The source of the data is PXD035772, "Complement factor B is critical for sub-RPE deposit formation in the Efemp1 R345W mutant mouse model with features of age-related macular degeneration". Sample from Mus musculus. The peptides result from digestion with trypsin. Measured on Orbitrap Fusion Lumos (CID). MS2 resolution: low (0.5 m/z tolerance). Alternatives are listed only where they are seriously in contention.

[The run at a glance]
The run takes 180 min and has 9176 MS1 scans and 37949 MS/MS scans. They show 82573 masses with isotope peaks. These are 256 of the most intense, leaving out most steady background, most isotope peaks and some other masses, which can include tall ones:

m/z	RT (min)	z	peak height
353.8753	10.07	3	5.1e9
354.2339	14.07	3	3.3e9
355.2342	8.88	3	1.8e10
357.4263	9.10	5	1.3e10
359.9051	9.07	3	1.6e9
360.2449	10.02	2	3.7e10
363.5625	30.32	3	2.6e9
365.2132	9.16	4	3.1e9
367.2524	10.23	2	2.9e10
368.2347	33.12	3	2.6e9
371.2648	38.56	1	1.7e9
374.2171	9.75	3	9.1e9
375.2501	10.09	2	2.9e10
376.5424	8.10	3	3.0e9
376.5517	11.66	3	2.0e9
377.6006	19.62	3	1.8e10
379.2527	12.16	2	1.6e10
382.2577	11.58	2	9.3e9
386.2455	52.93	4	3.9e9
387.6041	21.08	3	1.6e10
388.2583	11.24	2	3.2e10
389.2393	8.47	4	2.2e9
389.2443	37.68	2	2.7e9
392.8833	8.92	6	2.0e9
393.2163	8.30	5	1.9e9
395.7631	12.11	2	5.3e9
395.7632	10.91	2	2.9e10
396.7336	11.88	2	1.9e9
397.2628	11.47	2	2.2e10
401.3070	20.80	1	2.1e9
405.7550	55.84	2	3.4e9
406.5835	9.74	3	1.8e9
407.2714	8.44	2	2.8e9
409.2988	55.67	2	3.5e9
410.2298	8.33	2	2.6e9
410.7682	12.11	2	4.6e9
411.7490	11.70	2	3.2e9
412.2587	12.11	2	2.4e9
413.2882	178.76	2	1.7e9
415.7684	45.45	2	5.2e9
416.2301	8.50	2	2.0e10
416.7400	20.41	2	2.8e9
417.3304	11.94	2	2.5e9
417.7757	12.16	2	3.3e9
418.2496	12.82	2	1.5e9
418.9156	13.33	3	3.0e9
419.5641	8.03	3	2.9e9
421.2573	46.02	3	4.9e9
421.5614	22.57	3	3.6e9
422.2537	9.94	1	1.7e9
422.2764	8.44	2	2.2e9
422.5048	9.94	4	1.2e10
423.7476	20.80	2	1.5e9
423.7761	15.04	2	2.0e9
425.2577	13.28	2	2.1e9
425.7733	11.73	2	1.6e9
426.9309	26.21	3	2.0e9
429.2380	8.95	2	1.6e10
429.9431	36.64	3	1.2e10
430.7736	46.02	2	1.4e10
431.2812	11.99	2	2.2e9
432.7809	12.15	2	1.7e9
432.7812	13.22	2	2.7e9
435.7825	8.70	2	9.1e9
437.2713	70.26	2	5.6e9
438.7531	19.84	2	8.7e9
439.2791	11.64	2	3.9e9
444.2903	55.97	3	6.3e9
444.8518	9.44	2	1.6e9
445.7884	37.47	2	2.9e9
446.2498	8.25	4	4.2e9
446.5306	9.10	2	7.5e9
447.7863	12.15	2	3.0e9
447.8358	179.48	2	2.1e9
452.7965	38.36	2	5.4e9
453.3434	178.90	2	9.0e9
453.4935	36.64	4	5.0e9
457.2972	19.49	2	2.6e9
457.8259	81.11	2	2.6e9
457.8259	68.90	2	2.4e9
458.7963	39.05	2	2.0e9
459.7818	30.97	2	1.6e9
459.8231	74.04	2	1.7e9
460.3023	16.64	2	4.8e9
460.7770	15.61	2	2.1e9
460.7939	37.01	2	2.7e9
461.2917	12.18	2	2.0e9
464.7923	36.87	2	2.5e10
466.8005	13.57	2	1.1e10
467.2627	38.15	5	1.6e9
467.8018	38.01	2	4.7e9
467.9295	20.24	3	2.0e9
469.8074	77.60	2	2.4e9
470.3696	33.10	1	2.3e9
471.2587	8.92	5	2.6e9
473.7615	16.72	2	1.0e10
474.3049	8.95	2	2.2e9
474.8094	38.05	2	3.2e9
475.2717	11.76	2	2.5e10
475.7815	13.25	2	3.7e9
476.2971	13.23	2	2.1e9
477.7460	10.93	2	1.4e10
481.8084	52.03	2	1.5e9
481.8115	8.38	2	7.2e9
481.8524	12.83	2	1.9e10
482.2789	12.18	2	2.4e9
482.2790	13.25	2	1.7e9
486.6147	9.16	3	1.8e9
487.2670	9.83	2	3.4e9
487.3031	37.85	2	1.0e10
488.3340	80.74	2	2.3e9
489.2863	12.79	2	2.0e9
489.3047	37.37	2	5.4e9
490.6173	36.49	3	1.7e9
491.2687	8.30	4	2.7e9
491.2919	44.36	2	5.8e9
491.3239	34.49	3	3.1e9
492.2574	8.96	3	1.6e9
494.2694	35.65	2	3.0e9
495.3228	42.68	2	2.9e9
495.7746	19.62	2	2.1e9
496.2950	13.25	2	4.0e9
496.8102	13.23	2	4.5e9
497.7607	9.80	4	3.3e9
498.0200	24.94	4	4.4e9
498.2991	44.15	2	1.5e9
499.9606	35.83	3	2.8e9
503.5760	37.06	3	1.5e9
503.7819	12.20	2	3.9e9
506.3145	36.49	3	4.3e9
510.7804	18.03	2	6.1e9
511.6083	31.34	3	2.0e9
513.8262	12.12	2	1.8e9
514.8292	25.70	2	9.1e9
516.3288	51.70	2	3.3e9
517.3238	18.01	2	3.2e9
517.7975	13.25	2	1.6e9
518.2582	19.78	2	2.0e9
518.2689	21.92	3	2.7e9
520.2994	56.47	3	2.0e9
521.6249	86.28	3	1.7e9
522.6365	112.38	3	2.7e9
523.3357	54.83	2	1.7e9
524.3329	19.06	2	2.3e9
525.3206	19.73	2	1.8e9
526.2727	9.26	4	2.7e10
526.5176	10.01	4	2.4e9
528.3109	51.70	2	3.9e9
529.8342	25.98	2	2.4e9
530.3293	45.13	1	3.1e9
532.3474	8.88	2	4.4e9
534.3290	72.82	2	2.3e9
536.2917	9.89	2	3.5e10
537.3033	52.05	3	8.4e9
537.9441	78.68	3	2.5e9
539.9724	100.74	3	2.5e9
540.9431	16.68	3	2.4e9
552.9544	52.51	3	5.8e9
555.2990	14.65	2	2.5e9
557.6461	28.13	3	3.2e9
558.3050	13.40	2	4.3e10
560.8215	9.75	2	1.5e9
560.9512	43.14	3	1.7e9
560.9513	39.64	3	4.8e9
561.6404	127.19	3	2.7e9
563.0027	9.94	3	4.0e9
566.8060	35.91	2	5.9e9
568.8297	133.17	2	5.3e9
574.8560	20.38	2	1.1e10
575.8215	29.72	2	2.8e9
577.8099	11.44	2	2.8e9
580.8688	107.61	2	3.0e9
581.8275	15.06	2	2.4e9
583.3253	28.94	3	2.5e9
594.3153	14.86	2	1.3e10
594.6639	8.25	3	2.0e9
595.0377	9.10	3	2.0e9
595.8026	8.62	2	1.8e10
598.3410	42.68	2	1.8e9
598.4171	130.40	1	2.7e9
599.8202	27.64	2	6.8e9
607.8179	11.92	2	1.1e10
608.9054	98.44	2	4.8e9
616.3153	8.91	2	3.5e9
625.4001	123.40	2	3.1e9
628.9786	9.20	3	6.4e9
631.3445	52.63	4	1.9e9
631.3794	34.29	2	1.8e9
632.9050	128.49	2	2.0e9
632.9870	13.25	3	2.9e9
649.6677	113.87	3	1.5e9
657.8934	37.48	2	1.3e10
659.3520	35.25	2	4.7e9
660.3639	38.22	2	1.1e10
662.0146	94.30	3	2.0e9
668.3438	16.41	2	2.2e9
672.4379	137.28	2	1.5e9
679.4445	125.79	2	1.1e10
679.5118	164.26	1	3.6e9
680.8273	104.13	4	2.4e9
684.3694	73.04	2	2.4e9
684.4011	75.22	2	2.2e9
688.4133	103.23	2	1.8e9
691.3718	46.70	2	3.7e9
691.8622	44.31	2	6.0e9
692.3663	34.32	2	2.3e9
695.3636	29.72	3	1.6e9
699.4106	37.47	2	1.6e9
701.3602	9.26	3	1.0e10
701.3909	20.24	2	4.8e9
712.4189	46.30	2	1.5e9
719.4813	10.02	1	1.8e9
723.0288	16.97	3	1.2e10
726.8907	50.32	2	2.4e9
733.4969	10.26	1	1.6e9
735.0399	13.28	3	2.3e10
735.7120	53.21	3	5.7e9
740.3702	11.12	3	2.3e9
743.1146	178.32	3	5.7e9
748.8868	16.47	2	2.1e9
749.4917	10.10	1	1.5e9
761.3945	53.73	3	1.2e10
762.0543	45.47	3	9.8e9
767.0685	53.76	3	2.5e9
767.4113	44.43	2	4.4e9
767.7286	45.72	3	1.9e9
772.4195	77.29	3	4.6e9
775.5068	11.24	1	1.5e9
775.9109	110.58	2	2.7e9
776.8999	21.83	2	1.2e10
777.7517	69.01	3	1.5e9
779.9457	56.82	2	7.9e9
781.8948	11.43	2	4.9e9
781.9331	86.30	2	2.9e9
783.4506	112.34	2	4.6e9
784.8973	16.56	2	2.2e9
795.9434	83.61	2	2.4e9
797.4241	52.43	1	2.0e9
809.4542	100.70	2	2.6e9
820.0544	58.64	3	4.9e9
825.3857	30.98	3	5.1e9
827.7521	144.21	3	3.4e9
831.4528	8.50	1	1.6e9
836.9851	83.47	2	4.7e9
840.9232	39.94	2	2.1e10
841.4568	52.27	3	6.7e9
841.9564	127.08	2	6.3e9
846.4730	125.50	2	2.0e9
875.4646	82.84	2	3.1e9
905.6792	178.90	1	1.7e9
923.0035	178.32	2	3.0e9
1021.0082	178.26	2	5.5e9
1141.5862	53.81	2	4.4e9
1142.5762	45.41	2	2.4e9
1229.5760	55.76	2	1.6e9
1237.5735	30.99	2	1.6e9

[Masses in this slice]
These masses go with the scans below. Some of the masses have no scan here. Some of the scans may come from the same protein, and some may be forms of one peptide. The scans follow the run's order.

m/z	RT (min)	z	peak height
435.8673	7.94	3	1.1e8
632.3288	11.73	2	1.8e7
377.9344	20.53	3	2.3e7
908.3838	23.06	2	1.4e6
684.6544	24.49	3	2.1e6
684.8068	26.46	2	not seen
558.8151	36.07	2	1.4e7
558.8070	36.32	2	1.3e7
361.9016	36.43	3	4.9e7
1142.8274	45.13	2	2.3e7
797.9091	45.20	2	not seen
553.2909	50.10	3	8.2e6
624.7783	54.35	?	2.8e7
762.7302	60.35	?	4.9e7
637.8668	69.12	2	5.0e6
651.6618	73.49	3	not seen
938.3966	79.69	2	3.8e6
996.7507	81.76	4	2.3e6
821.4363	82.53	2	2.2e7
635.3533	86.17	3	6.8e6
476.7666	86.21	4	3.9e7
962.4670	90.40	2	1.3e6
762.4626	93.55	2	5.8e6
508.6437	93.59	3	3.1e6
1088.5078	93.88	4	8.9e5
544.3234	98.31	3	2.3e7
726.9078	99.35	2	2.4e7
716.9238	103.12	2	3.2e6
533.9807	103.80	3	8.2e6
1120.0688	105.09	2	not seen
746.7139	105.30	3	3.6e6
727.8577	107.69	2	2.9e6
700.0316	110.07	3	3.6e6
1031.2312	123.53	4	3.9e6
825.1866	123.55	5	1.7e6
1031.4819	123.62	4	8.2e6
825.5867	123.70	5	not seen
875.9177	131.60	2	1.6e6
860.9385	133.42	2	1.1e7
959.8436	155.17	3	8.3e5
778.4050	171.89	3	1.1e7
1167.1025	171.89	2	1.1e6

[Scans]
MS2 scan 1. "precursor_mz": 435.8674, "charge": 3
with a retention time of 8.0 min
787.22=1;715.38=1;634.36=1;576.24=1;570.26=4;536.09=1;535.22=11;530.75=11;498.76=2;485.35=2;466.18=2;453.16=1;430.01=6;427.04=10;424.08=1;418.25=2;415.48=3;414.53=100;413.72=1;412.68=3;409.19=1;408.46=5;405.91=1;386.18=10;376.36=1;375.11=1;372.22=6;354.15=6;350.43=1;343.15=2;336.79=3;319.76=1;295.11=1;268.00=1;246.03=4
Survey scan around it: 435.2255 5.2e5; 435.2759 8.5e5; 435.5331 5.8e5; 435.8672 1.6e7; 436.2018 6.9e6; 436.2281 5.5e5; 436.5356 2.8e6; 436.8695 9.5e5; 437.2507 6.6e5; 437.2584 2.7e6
Suggested sequence: [TMT6plex]-QM[Oxidation]EHC[Carbamidomethyl]EAR, probability 95%
Source protein: Desmoplakin (Dsp, E9Q557)
Assignments:
y2: 246.03
y5(2+): 336.79
b4(2+): 386.18
prec-H2O(3+): 430.01
b6(2+): 530.75
y4: 535.22
y4 M+1: 536.09

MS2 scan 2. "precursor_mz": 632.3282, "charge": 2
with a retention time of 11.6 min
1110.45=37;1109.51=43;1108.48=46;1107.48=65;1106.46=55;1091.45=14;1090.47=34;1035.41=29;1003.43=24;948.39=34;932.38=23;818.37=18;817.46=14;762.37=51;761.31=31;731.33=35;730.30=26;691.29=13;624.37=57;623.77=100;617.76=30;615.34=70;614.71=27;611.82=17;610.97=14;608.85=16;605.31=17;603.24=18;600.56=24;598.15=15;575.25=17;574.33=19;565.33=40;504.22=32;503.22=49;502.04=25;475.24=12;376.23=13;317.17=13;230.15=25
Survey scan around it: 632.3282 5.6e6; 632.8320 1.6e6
Suggested sequence: [TMT6plex]-SGEAGVSNASR, probability 98%
Source protein: PH-interacting protein (Phip, Q8VDD9)
Assignments:
b1: 317.17
a3: 475.24
b3: 503.22
b4: 574.33
a5: 603.24
b6: 730.30
y8: 761.31
b7: 817.46

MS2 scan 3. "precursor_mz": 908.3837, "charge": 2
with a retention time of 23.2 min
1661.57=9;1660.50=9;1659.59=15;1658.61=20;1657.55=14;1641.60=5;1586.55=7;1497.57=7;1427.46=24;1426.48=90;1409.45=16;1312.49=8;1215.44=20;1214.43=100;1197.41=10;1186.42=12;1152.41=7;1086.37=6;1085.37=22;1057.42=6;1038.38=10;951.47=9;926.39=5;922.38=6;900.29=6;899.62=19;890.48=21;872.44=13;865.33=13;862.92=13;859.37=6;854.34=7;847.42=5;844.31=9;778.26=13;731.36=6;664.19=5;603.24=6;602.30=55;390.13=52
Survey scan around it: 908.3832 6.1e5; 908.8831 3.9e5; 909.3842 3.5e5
Suggested sequence: [TMT6plex]-C[Carbamidomethyl]NC[Carbamidomethyl]NSGYEPDASGR, probability 99%
Source protein: Fibrillin-2 (Fbn2, Q61555)
Assignments:
y4 or b1: 390.13
y6: 602.30
y6 M+1: 603.24
b3: 664.19
y7: 731.36
b4: 778.26
b5-H2O: 847.42
b5: 865.33
prec-H2O(2+): 899.62
prec-NH3(2+): 900.29
b6: 922.38
y9: 951.47
y10: 1038.38
a7: 1057.42
b7: 1085.37
b7 M+1: 1086.37
y11: 1152.41
a8: 1186.42
b8-NH3: 1197.41
b8: 1214.43
b8 M+1: 1215.44
y12: 1312.49
b10-NH3 or y13-NH3: 1409.45
y13: 1426.48
y13 M+1: 1427.46
b11: 1497.57
b13: 1641.60

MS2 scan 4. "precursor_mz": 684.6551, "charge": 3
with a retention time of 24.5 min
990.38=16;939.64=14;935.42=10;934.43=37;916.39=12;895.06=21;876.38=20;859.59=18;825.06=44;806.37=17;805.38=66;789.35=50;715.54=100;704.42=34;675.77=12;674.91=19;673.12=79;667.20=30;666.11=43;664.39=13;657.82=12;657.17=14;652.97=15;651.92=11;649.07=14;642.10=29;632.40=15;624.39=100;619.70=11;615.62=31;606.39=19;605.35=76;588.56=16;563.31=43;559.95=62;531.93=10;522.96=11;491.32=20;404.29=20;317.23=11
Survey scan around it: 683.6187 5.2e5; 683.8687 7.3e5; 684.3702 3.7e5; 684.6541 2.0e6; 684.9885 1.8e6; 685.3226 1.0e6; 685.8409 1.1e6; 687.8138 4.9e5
Suggested sequence: [TMT6plex]-M[Oxidation]ADPESNQETVNSSAAR, probability 99%
Source protein: E3 ubiquitin-protein ligase TRIP12 (Trip12, G5E870)
Assignments:
y3: 317.23
y4: 404.29
y5: 491.32
y10-H2O(2+): 522.96
y10(2+): 531.93
b8(2+): 559.95
b3: 563.31
y6: 605.35
y6 M+1: 606.39
b9(2+): 624.39
y12(2+): 632.40
b10(2+): 674.91
y7: 704.42
b11-H2O(2+): 715.54
b5: 789.35
y8: 805.38
y8 M+1: 806.37
b13(2+): 825.06
b14-H2O(2+): 859.59
b6: 876.38
b15-H2O(2+): 895.06
y9: 934.43
y9 M+1: 935.42
b16(2+): 939.64
b7: 990.38

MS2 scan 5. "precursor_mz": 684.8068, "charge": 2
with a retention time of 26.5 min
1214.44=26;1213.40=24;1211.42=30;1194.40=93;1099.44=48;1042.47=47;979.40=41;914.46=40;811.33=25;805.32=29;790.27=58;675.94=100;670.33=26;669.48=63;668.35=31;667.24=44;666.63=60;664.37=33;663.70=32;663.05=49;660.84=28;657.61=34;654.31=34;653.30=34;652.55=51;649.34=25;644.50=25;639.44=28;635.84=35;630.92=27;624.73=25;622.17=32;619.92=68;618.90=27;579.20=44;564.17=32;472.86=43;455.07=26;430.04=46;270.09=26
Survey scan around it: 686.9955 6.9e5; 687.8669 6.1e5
Suggested sequence: [TMT6plex]-C[Carbamidomethyl]SSPESMADR, probability 95%
Source protein: Slit homolog 3 protein (Slit3, Q9WVB4)
Assignments:
b3: 564.17
y5: 579.20
prec-H2O(2+): 675.94
b5: 790.27
y7: 805.32
y9: 979.40
b9: 1194.40

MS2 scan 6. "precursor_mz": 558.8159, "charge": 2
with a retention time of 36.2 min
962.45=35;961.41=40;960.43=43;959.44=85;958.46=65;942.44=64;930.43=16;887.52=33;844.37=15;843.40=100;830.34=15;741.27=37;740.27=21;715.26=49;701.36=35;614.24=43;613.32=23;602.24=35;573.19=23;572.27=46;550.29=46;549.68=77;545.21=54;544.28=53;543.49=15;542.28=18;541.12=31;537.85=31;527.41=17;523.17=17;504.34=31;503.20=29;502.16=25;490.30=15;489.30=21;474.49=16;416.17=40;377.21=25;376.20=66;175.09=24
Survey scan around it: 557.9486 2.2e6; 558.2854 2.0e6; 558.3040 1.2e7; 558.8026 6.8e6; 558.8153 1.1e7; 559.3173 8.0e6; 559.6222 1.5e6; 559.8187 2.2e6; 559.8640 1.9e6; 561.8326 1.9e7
Suggested sequence: [TMT6plex]-GEEGIQVR, probability 99%
Source protein: Thrombospondin type-1 domain-containing protein 7A (Thsd7a, Q69ZU6)
Assignments:
y1: 175.09
b2: 416.17
b3: 545.21
prec-H2O(2+): 549.68
y5: 572.27
y5 M+1: 573.19
b4: 602.24
y6: 701.36
b5: 715.26
y7: 830.34
b6: 843.40
b6 M+1: 844.37
b7: 942.44

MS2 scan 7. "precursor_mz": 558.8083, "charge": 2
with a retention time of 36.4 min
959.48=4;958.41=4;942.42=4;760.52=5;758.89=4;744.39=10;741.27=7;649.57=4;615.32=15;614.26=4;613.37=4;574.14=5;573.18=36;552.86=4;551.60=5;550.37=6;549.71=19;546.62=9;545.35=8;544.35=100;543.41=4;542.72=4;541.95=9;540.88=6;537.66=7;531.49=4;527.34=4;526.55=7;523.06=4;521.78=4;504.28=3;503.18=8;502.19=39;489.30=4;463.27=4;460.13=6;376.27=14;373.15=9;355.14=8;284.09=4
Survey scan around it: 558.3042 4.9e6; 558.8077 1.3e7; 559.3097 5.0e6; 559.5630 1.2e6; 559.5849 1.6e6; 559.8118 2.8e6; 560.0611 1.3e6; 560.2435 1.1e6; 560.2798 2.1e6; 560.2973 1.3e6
Suggested sequence: [Acetyl]-ATSAEAPAK[TMT6plex], probability 98%
Source protein: KRR1 small subunit processome component homolog (Krr1, Q8BGA5)
Assignments:
b3-H2O: 284.09
b4-H2O: 355.14
b4: 373.15
y1: 376.27
b5: 502.19
b5 M+1: 503.18
y3: 544.35
y3 M+1: 545.35
prec-H2O(2+): 549.71
b6: 573.18
b6 M+1: 574.14
y4: 615.32
b8: 741.27
y5: 744.39

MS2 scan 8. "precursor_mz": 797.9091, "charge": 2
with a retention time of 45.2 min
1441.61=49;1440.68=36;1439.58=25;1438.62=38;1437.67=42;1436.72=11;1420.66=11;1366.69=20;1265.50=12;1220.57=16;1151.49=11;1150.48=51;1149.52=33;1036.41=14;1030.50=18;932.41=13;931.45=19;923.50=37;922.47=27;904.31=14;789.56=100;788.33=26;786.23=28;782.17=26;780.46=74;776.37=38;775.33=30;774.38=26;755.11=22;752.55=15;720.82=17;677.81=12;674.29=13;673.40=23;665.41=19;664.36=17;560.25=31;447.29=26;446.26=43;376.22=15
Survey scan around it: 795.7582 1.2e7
Suggested sequence: [TMT6plex]-TDNIEEC[Carbamidomethyl]QK[TMT6plex], probability 95%
Source protein: Plasma kallikrein (Klkb1, P26262)
Assignments:
y1: 376.22
b2: 446.26
b3: 560.25
y3: 664.36
b4: 673.40
b4 M+1: 674.29
a5: 774.38
y4-H2O: 775.33
y4-NH3: 776.37
y5: 922.47
b6: 931.45
b6 M+1: 932.41
y7: 1149.52

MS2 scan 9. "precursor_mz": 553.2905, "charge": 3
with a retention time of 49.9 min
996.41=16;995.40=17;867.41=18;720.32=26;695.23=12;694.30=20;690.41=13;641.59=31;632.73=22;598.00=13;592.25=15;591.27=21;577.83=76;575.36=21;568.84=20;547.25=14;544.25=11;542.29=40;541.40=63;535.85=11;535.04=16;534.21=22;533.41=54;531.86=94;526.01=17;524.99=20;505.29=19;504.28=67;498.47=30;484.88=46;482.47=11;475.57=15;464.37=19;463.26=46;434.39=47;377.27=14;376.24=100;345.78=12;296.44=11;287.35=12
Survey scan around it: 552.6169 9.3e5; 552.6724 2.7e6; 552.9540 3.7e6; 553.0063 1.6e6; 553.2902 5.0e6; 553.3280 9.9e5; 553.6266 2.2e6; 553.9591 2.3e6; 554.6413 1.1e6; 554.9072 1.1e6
Suggested sequence: [TMT6plex]-M[Oxidation]QSQFTDAQK[TMT6plex], probability 99%
Source protein: Desmoplakin (Dsp, E9Q557)
Assignments:
y4(2+): 345.78
y1: 376.24
b5(2+): 434.39
b6(2+): 484.88
y2: 504.28
b7-H2O(2+): 533.41
prec-H2O(3+): 547.25
y3: 575.36
y9(2+) or b9(2+): 641.59
y4: 690.41
b4: 720.32
b5: 867.41

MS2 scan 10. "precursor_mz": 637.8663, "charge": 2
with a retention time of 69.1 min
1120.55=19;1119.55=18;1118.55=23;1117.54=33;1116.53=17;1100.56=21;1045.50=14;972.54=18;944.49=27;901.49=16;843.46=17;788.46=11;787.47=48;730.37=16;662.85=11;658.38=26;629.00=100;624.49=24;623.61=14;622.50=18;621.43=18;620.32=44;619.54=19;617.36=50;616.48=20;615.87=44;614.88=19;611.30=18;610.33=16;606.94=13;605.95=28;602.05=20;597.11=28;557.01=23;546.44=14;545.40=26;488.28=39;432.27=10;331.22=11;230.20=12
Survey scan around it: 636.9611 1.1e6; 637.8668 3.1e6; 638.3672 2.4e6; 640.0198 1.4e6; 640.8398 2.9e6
Suggested sequence: [TMT6plex]-TTLLENAQR, probability 99%
Source protein: Complement C1s-1 subcomponent (C1s1, Q8CG14)
Assignments:
b1: 331.22
b2: 432.27
y4: 488.28
b3: 545.40
y5: 617.36
prec-H2O(2+): 629.00
b4: 658.38
y6: 730.37
b5: 787.47
b5 M+1: 788.46
y7: 843.46
b6: 901.49
y8: 944.49
b7: 972.54
b8: 1100.56

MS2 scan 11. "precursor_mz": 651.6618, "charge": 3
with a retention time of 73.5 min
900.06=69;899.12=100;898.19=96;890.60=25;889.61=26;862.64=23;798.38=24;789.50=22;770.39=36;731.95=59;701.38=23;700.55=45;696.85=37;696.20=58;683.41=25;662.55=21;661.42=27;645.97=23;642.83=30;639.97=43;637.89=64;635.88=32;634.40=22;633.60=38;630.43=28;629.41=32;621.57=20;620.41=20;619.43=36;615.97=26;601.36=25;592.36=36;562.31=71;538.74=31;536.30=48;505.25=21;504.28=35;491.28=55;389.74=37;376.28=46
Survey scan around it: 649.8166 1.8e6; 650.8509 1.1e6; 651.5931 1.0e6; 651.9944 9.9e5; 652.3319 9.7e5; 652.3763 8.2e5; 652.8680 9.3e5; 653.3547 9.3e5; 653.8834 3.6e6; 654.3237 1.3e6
Suggested sequence: [TMT6plex]-NYRDNYQSFC[Carbamidomethyl]K[TMT6plex], probability 99%
Source protein: Desmoplakin (Dsp, E9Q557)
Assignments:
y1: 376.28
b4(2+): 389.74
y2: 536.30
b7(2+): 592.36
b8(2+): 635.88
y3: 683.41
y4: 770.39
b10(2+): 789.50

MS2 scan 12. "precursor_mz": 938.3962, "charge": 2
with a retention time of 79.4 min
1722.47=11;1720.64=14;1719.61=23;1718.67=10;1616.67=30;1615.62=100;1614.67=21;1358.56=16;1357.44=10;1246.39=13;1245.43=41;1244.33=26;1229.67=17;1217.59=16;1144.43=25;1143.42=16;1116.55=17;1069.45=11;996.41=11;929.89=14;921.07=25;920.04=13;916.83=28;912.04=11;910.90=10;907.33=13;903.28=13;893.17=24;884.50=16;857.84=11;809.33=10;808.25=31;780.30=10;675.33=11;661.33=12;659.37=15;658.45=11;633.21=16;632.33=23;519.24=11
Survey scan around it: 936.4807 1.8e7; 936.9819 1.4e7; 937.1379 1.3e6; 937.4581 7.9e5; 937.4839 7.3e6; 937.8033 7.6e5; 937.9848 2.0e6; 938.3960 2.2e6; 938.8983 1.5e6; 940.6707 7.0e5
Suggested sequence: [TMT6plex]-C[Carbamidomethyl]EC[Carbamidomethyl]EMGFTPASDSR, probability 90%
Source protein: Fibrillin-2 (Fbn2, Q61555)
Assignments:
b2: 519.24
y6: 632.33
b3-H2O: 661.33
a4: 780.30
b4: 808.25
b4 M+1: 809.33
b6: 996.41
b7: 1143.42
b8: 1244.33
y12: 1357.44
b12: 1614.67

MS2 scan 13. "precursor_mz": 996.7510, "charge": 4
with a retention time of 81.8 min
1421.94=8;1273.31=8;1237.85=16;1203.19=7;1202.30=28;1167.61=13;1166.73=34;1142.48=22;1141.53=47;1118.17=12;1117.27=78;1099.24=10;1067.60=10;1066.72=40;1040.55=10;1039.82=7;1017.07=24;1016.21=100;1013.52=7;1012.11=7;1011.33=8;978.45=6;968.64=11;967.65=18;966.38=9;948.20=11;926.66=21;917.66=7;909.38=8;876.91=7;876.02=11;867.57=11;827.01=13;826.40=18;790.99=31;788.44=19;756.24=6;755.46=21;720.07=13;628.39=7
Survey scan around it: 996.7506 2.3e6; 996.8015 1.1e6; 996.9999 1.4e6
Suggested sequence: [TMT6plex]-AQEETPQQPEAAAAVTTPVTPAGHSHPETNSNEK[TMT6plex] picked at isotope +1, probability 99%
Source protein: Band 4.1-like protein 1 (Epb41l1, Q9Z2H5)
Assignments:
b11(2+): 720.07
b5: 788.44
b13(2+): 790.99
y14(2+) or b6-H2O: 867.57
b15(2+): 876.02
b16(2+): 926.66
y26(3+): 948.20
y16(2+): 967.65
b7: 1013.52
y17(2+): 1016.21
y18(2+): 1066.72
y19(2+): 1117.27
b8: 1141.53
b8 M+1: 1142.48
y20(2+): 1166.73
y21(2+): 1202.30
y22(2+): 1237.85
y23(2+): 1273.31
y26(2+): 1421.94

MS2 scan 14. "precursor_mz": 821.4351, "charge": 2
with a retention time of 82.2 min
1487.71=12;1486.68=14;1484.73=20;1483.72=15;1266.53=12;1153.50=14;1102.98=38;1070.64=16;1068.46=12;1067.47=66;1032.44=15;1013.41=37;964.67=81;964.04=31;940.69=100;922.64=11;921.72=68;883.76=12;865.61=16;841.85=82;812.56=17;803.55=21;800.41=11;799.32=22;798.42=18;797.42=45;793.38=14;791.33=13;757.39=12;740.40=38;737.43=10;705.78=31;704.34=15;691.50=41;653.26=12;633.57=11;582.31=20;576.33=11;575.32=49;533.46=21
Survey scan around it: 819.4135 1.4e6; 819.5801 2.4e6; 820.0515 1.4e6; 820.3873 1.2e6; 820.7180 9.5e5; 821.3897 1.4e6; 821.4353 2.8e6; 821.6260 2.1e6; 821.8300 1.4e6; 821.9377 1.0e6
Suggested sequence: [TMT6plex]-MQSQFTDAQK[TMT6plex], probability 99%
Source protein: Desmoplakin (Dsp, E9Q557)
Assignments:
y3: 575.32
b4: 704.34
y5: 791.33
prec-H2O(2+): 812.56
b7: 1067.47
b7 M+1: 1068.46
y8: 1153.50
b9: 1266.53

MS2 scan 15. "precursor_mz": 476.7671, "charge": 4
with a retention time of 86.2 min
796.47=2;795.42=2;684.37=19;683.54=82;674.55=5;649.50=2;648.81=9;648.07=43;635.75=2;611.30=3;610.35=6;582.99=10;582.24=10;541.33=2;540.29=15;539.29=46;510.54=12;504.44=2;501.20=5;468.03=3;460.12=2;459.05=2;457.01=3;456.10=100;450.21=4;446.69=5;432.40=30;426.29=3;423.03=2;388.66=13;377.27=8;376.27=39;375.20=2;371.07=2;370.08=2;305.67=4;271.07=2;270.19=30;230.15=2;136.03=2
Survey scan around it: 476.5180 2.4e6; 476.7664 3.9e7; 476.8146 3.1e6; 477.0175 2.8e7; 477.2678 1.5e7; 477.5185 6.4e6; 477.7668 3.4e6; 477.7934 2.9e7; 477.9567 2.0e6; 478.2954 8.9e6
Suggested sequence: [TMT6plex]-ESHRLPVDMAYK[TMT6plex], probability 99%
Source protein: Desmoplakin (Dsp, E9Q557)
Assignments:
imm(Y): 136.03
y2(2+): 270.19
y3(2+): 305.67
y1: 376.27
y1 M+1: 377.27
b8(3+): 388.66
b9(3+): 432.40
b10(3+): 456.10
y2: 539.29
y2 M+1: 540.29
b8(2+): 582.24
y3: 610.35
y3 M+1: 611.30
b9(2+): 648.07
b10(2+): 683.54

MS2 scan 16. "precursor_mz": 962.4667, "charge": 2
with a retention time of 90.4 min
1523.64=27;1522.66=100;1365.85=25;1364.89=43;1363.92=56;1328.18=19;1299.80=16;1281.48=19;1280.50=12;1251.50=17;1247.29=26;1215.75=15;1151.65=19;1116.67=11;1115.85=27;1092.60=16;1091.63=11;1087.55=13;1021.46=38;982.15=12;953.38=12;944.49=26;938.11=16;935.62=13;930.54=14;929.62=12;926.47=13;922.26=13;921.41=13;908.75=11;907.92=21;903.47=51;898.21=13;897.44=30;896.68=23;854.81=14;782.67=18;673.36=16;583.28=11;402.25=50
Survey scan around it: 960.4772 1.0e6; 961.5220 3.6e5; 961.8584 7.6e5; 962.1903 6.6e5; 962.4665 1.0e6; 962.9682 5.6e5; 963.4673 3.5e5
Suggested sequence: [TMT6plex]-GDGSLSC[Carbamidomethyl]N[Deamidated]TEVGVGVSR, probability 45%
Source protein: Fibrillin-2 (Fbn2, Q61555), if the peptide is right
Assignments:
b2: 402.25
y7: 673.36
y9: 903.47
prec-H2O(2+): 953.38
b8: 1021.46
b10: 1251.50
y15: 1522.66
y15 M+1: 1523.64

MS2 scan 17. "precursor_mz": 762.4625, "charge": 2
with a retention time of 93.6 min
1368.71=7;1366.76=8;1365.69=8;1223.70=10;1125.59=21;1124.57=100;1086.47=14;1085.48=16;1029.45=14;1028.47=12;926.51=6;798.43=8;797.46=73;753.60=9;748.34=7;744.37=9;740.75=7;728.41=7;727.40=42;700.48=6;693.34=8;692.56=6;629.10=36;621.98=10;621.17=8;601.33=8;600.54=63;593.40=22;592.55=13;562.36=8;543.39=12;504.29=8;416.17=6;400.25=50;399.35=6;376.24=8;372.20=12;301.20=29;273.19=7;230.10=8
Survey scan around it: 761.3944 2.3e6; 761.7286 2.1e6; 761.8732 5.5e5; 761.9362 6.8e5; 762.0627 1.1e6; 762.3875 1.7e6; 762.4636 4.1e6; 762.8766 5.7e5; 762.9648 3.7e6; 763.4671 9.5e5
Suggested sequence: [TMT6plex]-AVPTEPPVQK[TMT6plex], probability 99%
Source protein: Adenosine 3'-phospho 5'-phosphosulfate transporter 1 (Slc35b2, Q91ZN5)
Assignments:
a1: 273.19
b1: 301.20
a2: 372.20
y1: 376.24
y5(2+): 399.35
b2: 400.25
y2: 504.29
y4: 700.48
b5: 727.40
b5 M+1: 728.41
prec-H2O(2+): 753.60
y5: 797.46
y5 M+1: 798.43
y6: 926.51
y8: 1124.57
y8 M+1: 1125.59
y9: 1223.70

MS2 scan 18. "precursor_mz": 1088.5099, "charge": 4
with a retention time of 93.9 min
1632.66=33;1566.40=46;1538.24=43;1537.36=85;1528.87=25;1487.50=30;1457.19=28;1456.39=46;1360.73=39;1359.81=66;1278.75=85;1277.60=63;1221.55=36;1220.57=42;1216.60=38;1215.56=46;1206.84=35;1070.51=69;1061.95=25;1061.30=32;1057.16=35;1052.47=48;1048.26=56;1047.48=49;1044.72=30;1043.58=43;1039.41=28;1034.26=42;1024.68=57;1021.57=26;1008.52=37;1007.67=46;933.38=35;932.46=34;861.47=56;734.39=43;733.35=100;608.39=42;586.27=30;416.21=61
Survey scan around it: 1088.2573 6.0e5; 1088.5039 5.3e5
Suggested sequence: no confident match

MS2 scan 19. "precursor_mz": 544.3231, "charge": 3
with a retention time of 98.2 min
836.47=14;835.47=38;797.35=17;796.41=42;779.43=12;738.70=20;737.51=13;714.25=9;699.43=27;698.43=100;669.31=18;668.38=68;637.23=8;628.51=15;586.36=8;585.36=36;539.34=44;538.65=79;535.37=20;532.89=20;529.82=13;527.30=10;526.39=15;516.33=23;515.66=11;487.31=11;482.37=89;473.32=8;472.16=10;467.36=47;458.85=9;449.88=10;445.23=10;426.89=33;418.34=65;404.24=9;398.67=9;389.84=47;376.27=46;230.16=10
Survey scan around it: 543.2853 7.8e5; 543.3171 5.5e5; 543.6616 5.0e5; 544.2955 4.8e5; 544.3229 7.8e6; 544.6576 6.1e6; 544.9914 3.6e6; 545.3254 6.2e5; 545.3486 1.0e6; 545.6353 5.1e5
Suggested sequence: [TMT6plex]-ELIIHQEYK[TMT6plex], probability 99%
Source protein: Plasma kallikrein (Klkb1, P26262)
Assignments:
y1: 376.27
y4(2+): 398.67
b5(2+): 418.34
y5(2+): 467.36
b2: 472.16
b6(2+): 482.37
prec-H2O(3+): 538.65
y2: 539.34
b3: 585.36
b3 M+1: 586.36
b8(2+): 628.51
y3: 668.38
y3 M+1: 669.31
b4: 698.43
b4 M+1: 699.43
y4-NH3: 779.43
y4: 796.41
y4 M+1: 797.35
b5: 835.47
b5 M+1: 836.47

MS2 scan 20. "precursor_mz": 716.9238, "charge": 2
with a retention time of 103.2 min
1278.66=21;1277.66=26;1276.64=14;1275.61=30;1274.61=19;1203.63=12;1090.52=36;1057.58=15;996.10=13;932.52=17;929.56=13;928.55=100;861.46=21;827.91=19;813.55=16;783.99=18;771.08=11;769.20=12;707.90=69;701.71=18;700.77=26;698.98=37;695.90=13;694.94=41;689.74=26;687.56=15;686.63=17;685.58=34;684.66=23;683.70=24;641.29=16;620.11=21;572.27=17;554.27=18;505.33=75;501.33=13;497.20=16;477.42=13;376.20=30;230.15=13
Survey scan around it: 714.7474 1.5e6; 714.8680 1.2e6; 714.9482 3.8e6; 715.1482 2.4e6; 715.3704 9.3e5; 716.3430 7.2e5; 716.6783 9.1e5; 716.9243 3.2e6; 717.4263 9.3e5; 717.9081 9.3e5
Suggested sequence: [TMT6plex]-LGTALQDEK[TMT6plex], probability 99%
Source protein: Bridge-like lipid transfer protein family member 1 (Bltp1, A2AAE1)
Assignments:
y1: 376.20
b3: 501.33
y2: 505.33
b4-H2O: 554.27
b4: 572.27
b5: 685.58
b5 M+1: 686.63
prec-H2O(2+): 707.90
b6: 813.55
y5: 861.46
b7: 928.55
b7 M+1: 929.56
y6: 932.52
b8: 1057.58
y8: 1090.52

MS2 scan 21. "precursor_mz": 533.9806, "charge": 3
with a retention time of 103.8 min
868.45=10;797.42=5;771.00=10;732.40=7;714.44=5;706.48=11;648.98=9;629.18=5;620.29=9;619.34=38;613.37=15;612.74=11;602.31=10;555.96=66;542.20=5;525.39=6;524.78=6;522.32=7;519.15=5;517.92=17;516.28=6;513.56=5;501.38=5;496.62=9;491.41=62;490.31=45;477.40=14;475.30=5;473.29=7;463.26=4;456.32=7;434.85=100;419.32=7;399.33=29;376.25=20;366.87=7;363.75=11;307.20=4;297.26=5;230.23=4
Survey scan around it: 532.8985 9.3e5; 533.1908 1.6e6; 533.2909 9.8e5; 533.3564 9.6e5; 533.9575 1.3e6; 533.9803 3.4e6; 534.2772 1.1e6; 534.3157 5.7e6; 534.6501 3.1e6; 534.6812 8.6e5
Suggested sequence: [TMT6plex]-HM[Oxidation]VLAALENK[TMT6plex], probability 99%
Source protein: N-alpha-acetyltransferase 10 (Naa10, Q9QY36)
Assignments:
b3(2+): 307.20
b4(2+): 363.75
y4(2+): 366.87
y1: 376.25
b5(2+): 399.33
b6(2+): 434.85
y2-NH3: 473.29
y2: 490.31
b7(2+): 491.41
b8(2+): 555.96
y3-NH3: 602.31
b9(2+): 612.74
b3: 613.37
y3: 619.34
y3 M+1: 620.29
y4-H2O: 714.44
y4: 732.40
b5: 797.42
b6: 868.45

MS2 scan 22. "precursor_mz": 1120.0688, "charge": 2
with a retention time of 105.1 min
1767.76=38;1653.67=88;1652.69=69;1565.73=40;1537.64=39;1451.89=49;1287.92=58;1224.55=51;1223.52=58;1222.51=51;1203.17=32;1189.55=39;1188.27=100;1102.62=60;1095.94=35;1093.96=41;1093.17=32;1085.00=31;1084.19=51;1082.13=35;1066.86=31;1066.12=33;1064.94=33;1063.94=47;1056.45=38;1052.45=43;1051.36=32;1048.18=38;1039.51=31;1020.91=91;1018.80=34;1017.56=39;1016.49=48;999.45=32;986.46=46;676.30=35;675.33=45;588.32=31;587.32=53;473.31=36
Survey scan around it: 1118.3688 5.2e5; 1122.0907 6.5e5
Suggested sequence: [TMT6plex]-DN[Deamidated]TDIYVGDQSVDNPK[TMT6plex], probability 50% or [TMT6plex]-DNTDIYVGDQSVDNPK[TMT6plex] picked at isotope +1, probability 35%
The 1 Da shift has two readings: isotope or deamidation.
Source protein: Protein crumbs homolog 1 (Crb1, Q8VHS2)
Assignments for the first candidate:
y2: 473.31
y3: 587.32
y7: 1016.49
y7 M+1: 1017.56
b7: 1051.36
b9: 1223.52
b9 M+1: 1224.55
b12: 1537.64
b13: 1652.69

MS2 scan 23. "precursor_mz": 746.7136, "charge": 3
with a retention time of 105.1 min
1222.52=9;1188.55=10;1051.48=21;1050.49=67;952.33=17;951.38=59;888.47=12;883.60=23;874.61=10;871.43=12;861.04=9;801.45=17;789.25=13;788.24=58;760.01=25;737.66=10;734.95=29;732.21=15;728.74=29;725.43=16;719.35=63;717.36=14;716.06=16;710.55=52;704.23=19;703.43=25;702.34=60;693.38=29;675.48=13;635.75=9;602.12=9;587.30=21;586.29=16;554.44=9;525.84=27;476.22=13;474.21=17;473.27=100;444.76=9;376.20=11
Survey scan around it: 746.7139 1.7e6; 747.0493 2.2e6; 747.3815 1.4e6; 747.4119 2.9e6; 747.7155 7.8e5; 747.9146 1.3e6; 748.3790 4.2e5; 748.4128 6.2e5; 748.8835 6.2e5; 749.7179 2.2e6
Suggested sequence: [TMT6plex]-DNTDIYVGDQSVDNPK[TMT6plex], probability 99%
Source protein: Protein crumbs homolog 1 (Crb1, Q8VHS2)
Assignments:
y1: 376.20
y6(2+): 444.76
y2: 473.27
y2 M+1: 474.21
b6(2+): 476.22
b7(2+): 525.84
b8(2+): 554.44
y3: 587.30
y4: 702.34
y4 M+1: 703.43
b11-H2O(2+): 710.55
b11(2+): 719.35
b12-H2O(2+): 760.01
b5: 788.24
b5 M+1: 789.25
y5: 801.45
y6-NH3: 871.43
b14(2+): 883.60
y6: 888.47
b6: 951.38
b6 M+1: 952.33
b7: 1050.49
b7 M+1: 1051.48
y9: 1188.55
b9: 1222.52

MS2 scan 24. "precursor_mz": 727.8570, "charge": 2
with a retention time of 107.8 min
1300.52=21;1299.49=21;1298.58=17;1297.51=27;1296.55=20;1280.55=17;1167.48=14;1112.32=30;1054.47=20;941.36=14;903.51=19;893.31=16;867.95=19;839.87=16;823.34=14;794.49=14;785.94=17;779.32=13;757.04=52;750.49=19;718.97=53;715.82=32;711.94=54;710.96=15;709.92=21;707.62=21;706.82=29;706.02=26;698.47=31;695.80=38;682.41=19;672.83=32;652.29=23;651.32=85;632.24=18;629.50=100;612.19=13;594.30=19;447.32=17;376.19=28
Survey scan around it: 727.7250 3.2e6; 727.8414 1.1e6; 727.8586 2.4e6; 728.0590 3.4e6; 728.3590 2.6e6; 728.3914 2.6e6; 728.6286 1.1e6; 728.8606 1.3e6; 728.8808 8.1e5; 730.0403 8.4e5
Suggested sequence: [TMT6plex]-LC[Carbamidomethyl]EFNC[Carbamidomethyl]NIR, probability 85%
Source protein: Vacuolar protein sorting-associated protein 16 homolog (Vps16, Q920Q4)
Assignments:
b3: 632.24
prec-H2O(2+): 718.97
b4: 779.32
y6: 823.34
b5: 893.31
y8: 1112.32
b7: 1167.48
b8: 1280.55

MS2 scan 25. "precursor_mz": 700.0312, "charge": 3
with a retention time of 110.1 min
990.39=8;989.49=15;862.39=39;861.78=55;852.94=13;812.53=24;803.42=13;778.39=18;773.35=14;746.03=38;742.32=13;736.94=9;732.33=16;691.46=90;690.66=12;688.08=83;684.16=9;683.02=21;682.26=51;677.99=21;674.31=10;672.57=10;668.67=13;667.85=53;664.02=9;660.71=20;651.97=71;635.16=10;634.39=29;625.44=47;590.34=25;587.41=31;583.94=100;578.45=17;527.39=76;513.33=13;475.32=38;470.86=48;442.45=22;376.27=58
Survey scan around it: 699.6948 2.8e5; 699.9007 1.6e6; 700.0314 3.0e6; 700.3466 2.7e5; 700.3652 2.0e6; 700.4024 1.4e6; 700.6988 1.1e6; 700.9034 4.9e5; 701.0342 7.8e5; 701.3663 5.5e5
Suggested sequence: [TMT6plex]-DLSEVSETTESTDVK[TMT6plex], probability 99%
Source protein: N-alpha-acetyltransferase 10 (Naa10, Q9QY36)
Assignments:
y1: 376.27
y2: 475.32
b9-H2O(2+): 587.41
y3: 590.34
b10-H2O(2+): 651.97
b10(2+): 660.71
b4: 674.31
y4: 691.46
b12-H2O(2+): 746.03
b5: 773.35
y5: 778.39
b13-H2O(2+): 803.42
b13(2+): 812.53
b14-H2O(2+): 852.94
b14(2+): 861.78
b7: 989.49
b7 M+1: 990.39

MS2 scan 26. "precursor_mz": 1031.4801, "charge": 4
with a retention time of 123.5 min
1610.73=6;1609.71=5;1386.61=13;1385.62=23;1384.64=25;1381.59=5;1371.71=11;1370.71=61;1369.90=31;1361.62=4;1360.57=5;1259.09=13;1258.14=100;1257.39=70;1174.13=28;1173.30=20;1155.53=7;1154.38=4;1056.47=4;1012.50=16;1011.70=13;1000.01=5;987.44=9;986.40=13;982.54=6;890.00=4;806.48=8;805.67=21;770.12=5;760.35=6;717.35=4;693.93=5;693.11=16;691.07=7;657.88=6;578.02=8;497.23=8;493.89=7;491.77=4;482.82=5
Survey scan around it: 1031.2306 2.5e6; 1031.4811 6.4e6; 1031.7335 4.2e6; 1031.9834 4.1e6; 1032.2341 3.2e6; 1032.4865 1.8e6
Suggested sequence: [TMT6plex]-VPAPESTASDEAPGAPAPPEPPESC[Carbamidomethyl]APEPAPEGPSQSER picked at isotope +1, probability 40% or [TMT6plex]-VPAPESTASDEAPGAPAPPEPPESC[Carbamidomethyl]APEPAPEGPSQ[Deamidated]SER, probability 15%
The 1 Da shift has two readings: isotope or deamidation.
Source protein: Matrix-remodeling-associated protein 7 (Mxra7, Q9CZH7), if the peptide is right
Assignments for the first candidate:
b8(2+): 491.77
y9(2+): 493.89
b3: 497.23
y11(2+): 578.02
y13(2+): 691.07
b12(2+): 693.11
y7: 760.35
b8: 982.54
y9: 986.40
y9 M+1: 987.44
y19(2+): 1011.70
y11: 1154.38
y22(2+): 1173.30
y24(2+): 1257.39
y27-H2O(2+): 1360.57
y27(2+): 1369.90
b12: 1384.64
b12 M+1: 1385.62
b15: 1609.71
b15 M+1: 1610.73

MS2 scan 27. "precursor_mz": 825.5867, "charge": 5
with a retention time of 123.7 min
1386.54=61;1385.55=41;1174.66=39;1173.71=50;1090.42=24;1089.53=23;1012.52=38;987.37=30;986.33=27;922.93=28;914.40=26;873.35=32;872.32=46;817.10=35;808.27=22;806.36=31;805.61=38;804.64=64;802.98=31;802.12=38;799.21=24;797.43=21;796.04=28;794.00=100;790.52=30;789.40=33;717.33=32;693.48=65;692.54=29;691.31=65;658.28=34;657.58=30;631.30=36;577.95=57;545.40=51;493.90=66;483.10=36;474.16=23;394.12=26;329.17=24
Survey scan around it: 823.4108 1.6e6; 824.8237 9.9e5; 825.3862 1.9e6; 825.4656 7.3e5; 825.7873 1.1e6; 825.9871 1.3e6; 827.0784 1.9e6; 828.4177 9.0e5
Suggested sequence: [TMT6plex]-VPAPESTASDEAPGAPAPPEPPESC[Carbamidomethyl]APEPAPEGPSQSER picked at isotope +2, probability 50% or [TMT6plex]-VPAPESTASDEAPGAPAPPEPPESC[Carbamidomethyl]APEPAPEGPSQ[Deamidated]SER picked at isotope +1, probability 10%
The 1 Da shift has two readings: isotope or deamidation.
Source protein: Matrix-remodeling-associated protein 7 (Mxra7, Q9CZH7), if the peptide is right
Assignments for the first candidate:
b1: 329.17
y9(2+): 493.90
y11(2+): 577.95
y17(2+): 914.40
y9: 986.33
b21-H2O(2+): 1090.42

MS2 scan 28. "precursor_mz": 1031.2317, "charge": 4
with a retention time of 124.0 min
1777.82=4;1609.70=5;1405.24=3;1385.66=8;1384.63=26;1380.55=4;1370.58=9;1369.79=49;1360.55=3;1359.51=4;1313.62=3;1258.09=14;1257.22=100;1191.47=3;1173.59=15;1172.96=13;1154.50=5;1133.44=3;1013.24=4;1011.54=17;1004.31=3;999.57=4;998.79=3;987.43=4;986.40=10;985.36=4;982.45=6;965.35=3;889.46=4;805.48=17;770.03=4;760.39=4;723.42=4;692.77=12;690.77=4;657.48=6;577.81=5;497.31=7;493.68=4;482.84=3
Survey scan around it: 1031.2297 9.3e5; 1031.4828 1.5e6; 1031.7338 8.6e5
Suggested sequence: [TMT6plex]-VPAPESTASDEAPGAPAPPEPPESC[Carbamidomethyl]APEPAPEGPSQSER, probability 90%
Source protein: Matrix-remodeling-associated protein 7 (Mxra7, Q9CZH7)
Assignments:
y9(2+): 493.68
b3: 497.31
y11(2+): 577.81
y13(2+): 690.77
b12(2+): 692.77
b5: 723.42
y7: 760.39
b15(2+): 805.48
b8: 982.45
y9: 986.40
y9 M+1: 987.43
y19(2+): 1011.54
y11: 1154.50
y22(2+): 1172.96
y24(2+): 1257.22
b11: 1313.62
y27(2+): 1369.79
y13: 1380.55
b12: 1384.63
b12 M+1: 1385.66
y28(2+): 1405.24
b15: 1609.70
b17: 1777.82

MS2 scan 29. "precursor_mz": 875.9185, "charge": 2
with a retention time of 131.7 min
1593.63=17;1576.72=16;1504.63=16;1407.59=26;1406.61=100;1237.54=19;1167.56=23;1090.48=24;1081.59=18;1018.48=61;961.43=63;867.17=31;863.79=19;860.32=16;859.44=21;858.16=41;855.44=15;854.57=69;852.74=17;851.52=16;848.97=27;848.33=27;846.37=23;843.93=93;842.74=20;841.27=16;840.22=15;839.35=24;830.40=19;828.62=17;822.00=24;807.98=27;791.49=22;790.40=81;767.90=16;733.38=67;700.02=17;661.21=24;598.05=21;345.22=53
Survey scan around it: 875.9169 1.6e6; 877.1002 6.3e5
Suggested sequence: [TMT6plex]-N[Deamidated]C[Carbamidomethyl]IDIDEC[Carbamidomethyl]LVNR, probability 99%
Source protein: Fibrillin-2 (Fbn2, Q61555)
Assignments:
b1: 345.22
y5: 661.21
b4: 733.38
y6: 790.40
y6 M+1: 791.49
b5: 846.37
prec-H2O(2+): 867.17
b6: 961.43
y8: 1018.48
b7: 1090.48
y11: 1406.61
y11 M+1: 1407.59
b11: 1576.72

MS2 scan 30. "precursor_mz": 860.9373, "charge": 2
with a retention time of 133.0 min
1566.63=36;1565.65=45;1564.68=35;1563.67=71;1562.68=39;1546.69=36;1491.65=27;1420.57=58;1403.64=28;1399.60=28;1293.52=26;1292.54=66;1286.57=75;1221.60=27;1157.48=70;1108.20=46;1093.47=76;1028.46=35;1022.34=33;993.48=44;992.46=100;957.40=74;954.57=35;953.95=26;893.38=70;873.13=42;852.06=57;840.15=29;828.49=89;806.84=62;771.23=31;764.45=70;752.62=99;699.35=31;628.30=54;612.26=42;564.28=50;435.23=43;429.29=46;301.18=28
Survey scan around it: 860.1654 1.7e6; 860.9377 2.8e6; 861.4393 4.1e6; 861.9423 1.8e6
Suggested sequence: [TMT6plex]-AQAQAEEAEELFR, probability 99%
Source protein: Potassium voltage-gated channel subfamily V member 2 (Kcnv2, Q8CFS6)
Assignments:
b1: 301.18
b2: 429.29
y3: 435.23
y4: 564.28
b4: 628.30
b5: 699.35
y6: 764.45
b6: 828.49
prec-H2O(2+): 852.06
y7: 893.38
b7: 957.40
y8: 1022.34
b8: 1028.46
y9: 1093.47
b9: 1157.48
y10: 1221.60
b10: 1286.57
y11: 1292.54
y11 M+1: 1293.52
b11: 1399.60
y12-NH3: 1403.64
y12: 1420.57
b12: 1546.69

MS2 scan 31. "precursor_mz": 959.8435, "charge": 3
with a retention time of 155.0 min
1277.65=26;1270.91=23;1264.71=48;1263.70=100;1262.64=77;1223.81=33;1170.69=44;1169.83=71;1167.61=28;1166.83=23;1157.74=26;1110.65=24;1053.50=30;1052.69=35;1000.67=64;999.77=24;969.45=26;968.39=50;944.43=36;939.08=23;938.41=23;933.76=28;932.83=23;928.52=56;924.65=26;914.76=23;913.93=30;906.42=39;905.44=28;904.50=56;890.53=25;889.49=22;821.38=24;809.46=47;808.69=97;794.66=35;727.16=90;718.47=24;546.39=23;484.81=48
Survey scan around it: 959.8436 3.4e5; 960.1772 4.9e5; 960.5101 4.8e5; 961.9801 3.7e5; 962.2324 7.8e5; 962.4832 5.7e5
Suggested sequence: [TMT6plex]-AQQIHSQSSQQYPLYDLDLGK[TMT6plex], probability 90%
Source protein: Desmoplakin (Dsp, E9Q557)
Assignments:
y3: 546.39
b11(2+): 727.16
b12(2+): 808.69
y6: 889.49
b14(2+): 913.93
y14(2+): 928.52
y7 or b16(2+): 1052.69
b18-H2O(2+): 1157.74
b18(2+): 1166.83
y9: 1262.64

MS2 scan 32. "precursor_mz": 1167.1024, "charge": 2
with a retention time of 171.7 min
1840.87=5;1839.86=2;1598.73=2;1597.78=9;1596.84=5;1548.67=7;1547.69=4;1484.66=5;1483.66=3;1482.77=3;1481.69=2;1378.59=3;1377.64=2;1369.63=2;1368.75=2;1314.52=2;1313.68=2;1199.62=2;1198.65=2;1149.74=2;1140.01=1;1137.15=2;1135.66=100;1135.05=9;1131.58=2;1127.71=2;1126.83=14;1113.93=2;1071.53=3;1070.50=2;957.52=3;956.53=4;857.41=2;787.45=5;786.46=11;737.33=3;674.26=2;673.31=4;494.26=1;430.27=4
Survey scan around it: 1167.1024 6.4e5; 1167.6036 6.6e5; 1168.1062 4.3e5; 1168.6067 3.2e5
Suggested sequence: [TMT6plex]-LSLQDAVNQGLIDQDM[Oxidation]ATR, probability 99%
Source protein: Desmoplakin (Dsp, E9Q557)
Assignments:
b2: 430.27
y4: 494.26
y6: 737.33
b5: 786.46
b5 M+1: 787.45
b6: 857.41
b7: 956.53
b7 M+1: 957.52
b8: 1070.50
y10: 1135.66
b9: 1198.65
b9 M+1: 1199.62
b11: 1368.75
y12: 1377.64
y14: 1547.69
b13: 1596.84
b15: 1839.86

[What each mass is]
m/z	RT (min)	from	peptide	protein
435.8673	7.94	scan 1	[TMT6plex]-QM[Oxidation]EHC[Carbamidomethyl]EAR	Dsp
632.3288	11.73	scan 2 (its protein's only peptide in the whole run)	[TMT6plex]-SGEAGVSNASR	Phip (rests on one peptide)
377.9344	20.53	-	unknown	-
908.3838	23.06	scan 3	[TMT6plex]-C[Carbamidomethyl]NC[Carbamidomethyl]NSGYEPDASGR	Fbn2
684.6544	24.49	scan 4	[TMT6plex]-M[Oxidation]ADPESNQETVNSSAAR	Trip12
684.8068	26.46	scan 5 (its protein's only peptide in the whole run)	[TMT6plex]-C[Carbamidomethyl]SSPESMADR	Slit3 (rests on one peptide)
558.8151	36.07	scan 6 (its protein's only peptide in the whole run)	[TMT6plex]-GEEGIQVR	Thsd7a (rests on one peptide)
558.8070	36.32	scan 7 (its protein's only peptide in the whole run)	[Acetyl]-ATSAEAPAK[TMT6plex]	Krr1 (rests on one peptide)
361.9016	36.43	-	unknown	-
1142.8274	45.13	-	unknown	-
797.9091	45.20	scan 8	[TMT6plex]-TDNIEEC[Carbamidomethyl]QK[TMT6plex]	Klkb1
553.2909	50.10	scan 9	[TMT6plex]-M[Oxidation]QSQFTDAQK[TMT6plex]	Dsp
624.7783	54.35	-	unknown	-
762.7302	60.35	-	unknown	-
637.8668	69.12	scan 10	[TMT6plex]-TTLLENAQR	C1s1
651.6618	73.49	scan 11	[TMT6plex]-NYRDNYQSFC[Carbamidomethyl]K[TMT6plex]	Dsp
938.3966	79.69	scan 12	[TMT6plex]-C[Carbamidomethyl]EC[Carbamidomethyl]EMGFTPASDSR	Fbn2
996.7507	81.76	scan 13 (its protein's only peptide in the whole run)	[TMT6plex]-AQEETPQQPEAAAAVTTPVTPAGHSHPETNSNEK[TMT6plex] picked at isotope +1	Epb41l1 (rests on one peptide)
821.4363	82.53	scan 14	[TMT6plex]-MQSQFTDAQK[TMT6plex]	Dsp
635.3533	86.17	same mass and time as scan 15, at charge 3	[TMT6plex]-ESHRLPVDMAYK[TMT6plex]	Dsp
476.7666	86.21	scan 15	[TMT6plex]-ESHRLPVDMAYK[TMT6plex]	Dsp
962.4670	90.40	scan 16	[TMT6plex]-GDGSLSC[Carbamidomethyl]N[Deamidated]TEVGVGVSR (only a guess)	Fbn2, if the peptide is right
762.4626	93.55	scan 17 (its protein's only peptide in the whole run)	[TMT6plex]-AVPTEPPVQK[TMT6plex]	Slc35b2 (rests on one peptide)
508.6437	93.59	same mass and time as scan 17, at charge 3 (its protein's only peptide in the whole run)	[TMT6plex]-AVPTEPPVQK[TMT6plex]	Slc35b2 (rests on one peptide)
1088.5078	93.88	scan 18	unknown	-
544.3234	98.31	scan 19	[TMT6plex]-ELIIHQEYK[TMT6plex]	Klkb1
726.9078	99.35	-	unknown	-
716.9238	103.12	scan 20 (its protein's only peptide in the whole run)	[TMT6plex]-LGTALQDEK[TMT6plex]	Bltp1 (rests on one peptide)
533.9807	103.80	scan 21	[TMT6plex]-HM[Oxidation]VLAALENK[TMT6plex]	Naa10
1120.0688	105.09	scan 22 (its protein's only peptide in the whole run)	[TMT6plex]-DN[Deamidated]TDIYVGDQSVDNPK[TMT6plex] (uncertain)	Crb1 (rests on one peptide)
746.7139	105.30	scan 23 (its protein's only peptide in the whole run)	[TMT6plex]-DNTDIYVGDQSVDNPK[TMT6plex]	Crb1 (rests on one peptide)
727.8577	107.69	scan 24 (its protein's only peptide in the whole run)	[TMT6plex]-LC[Carbamidomethyl]EFNC[Carbamidomethyl]NIR	Vps16 (rests on one peptide)
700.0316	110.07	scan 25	[TMT6plex]-DLSEVSETTESTDVK[TMT6plex]	Naa10
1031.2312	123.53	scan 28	[TMT6plex]-VPAPESTASDEAPGAPAPPEPPESC[Carbamidomethyl]APEPAPEGPSQSER	Mxra7
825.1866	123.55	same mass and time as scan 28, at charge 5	[TMT6plex]-VPAPESTASDEAPGAPAPPEPPESC[Carbamidomethyl]APEPAPEGPSQSER	Mxra7
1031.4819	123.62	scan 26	[TMT6plex]-VPAPESTASDEAPGAPAPPEPPESC[Carbamidomethyl]APEPAPEGPSQSER picked at isotope +1 (only a guess)	Mxra7, if the peptide is right
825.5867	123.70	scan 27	[TMT6plex]-VPAPESTASDEAPGAPAPPEPPESC[Carbamidomethyl]APEPAPEGPSQSER picked at isotope +2 (only a guess)	Mxra7, if the peptide is right
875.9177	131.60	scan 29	[TMT6plex]-N[Deamidated]C[Carbamidomethyl]IDIDEC[Carbamidomethyl]LVNR	Fbn2
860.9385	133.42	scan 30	[TMT6plex]-AQAQAEEAEELFR	Kcnv2
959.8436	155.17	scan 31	[TMT6plex]-AQQIHSQSSQQYPLYDLDLGK[TMT6plex]	Dsp
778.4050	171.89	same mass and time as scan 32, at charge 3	[TMT6plex]-LSLQDAVNQGLIDQDM[Oxidation]ATR	Dsp
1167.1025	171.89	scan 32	[TMT6plex]-LSLQDAVNQGLIDQDM[Oxidation]ATR	Dsp

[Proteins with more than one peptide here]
- Scans 1, 9, 11, 14, 15, 31 and 32: 6 peptides of Desmoplakin (Dsp, E9Q557). These scans cover residues 620-629, 690-697, 847-867, 902-912, 2394-2405 and 2681-2699 of its 2883 residues.
- Scans 3, 12 and 29: 3 peptides of Fibrillin-2 (Fbn2, Q61555). These scans cover residues 786-811 and 1467-1480 of its 2907 residues. Scan 16 may belong here too.
- Scans 8 and 19: 2 peptides of Plasma kallikrein (Klkb1, P26262). These scans cover residues 131-139 and 468-476 of its 638 residues.
- Scans 21 and 25: 2 peptides of N-alpha-acetyltransferase 10 (Naa10, Q9QY36). These scans cover residues 170-179 and 211-225 of its 235 residues.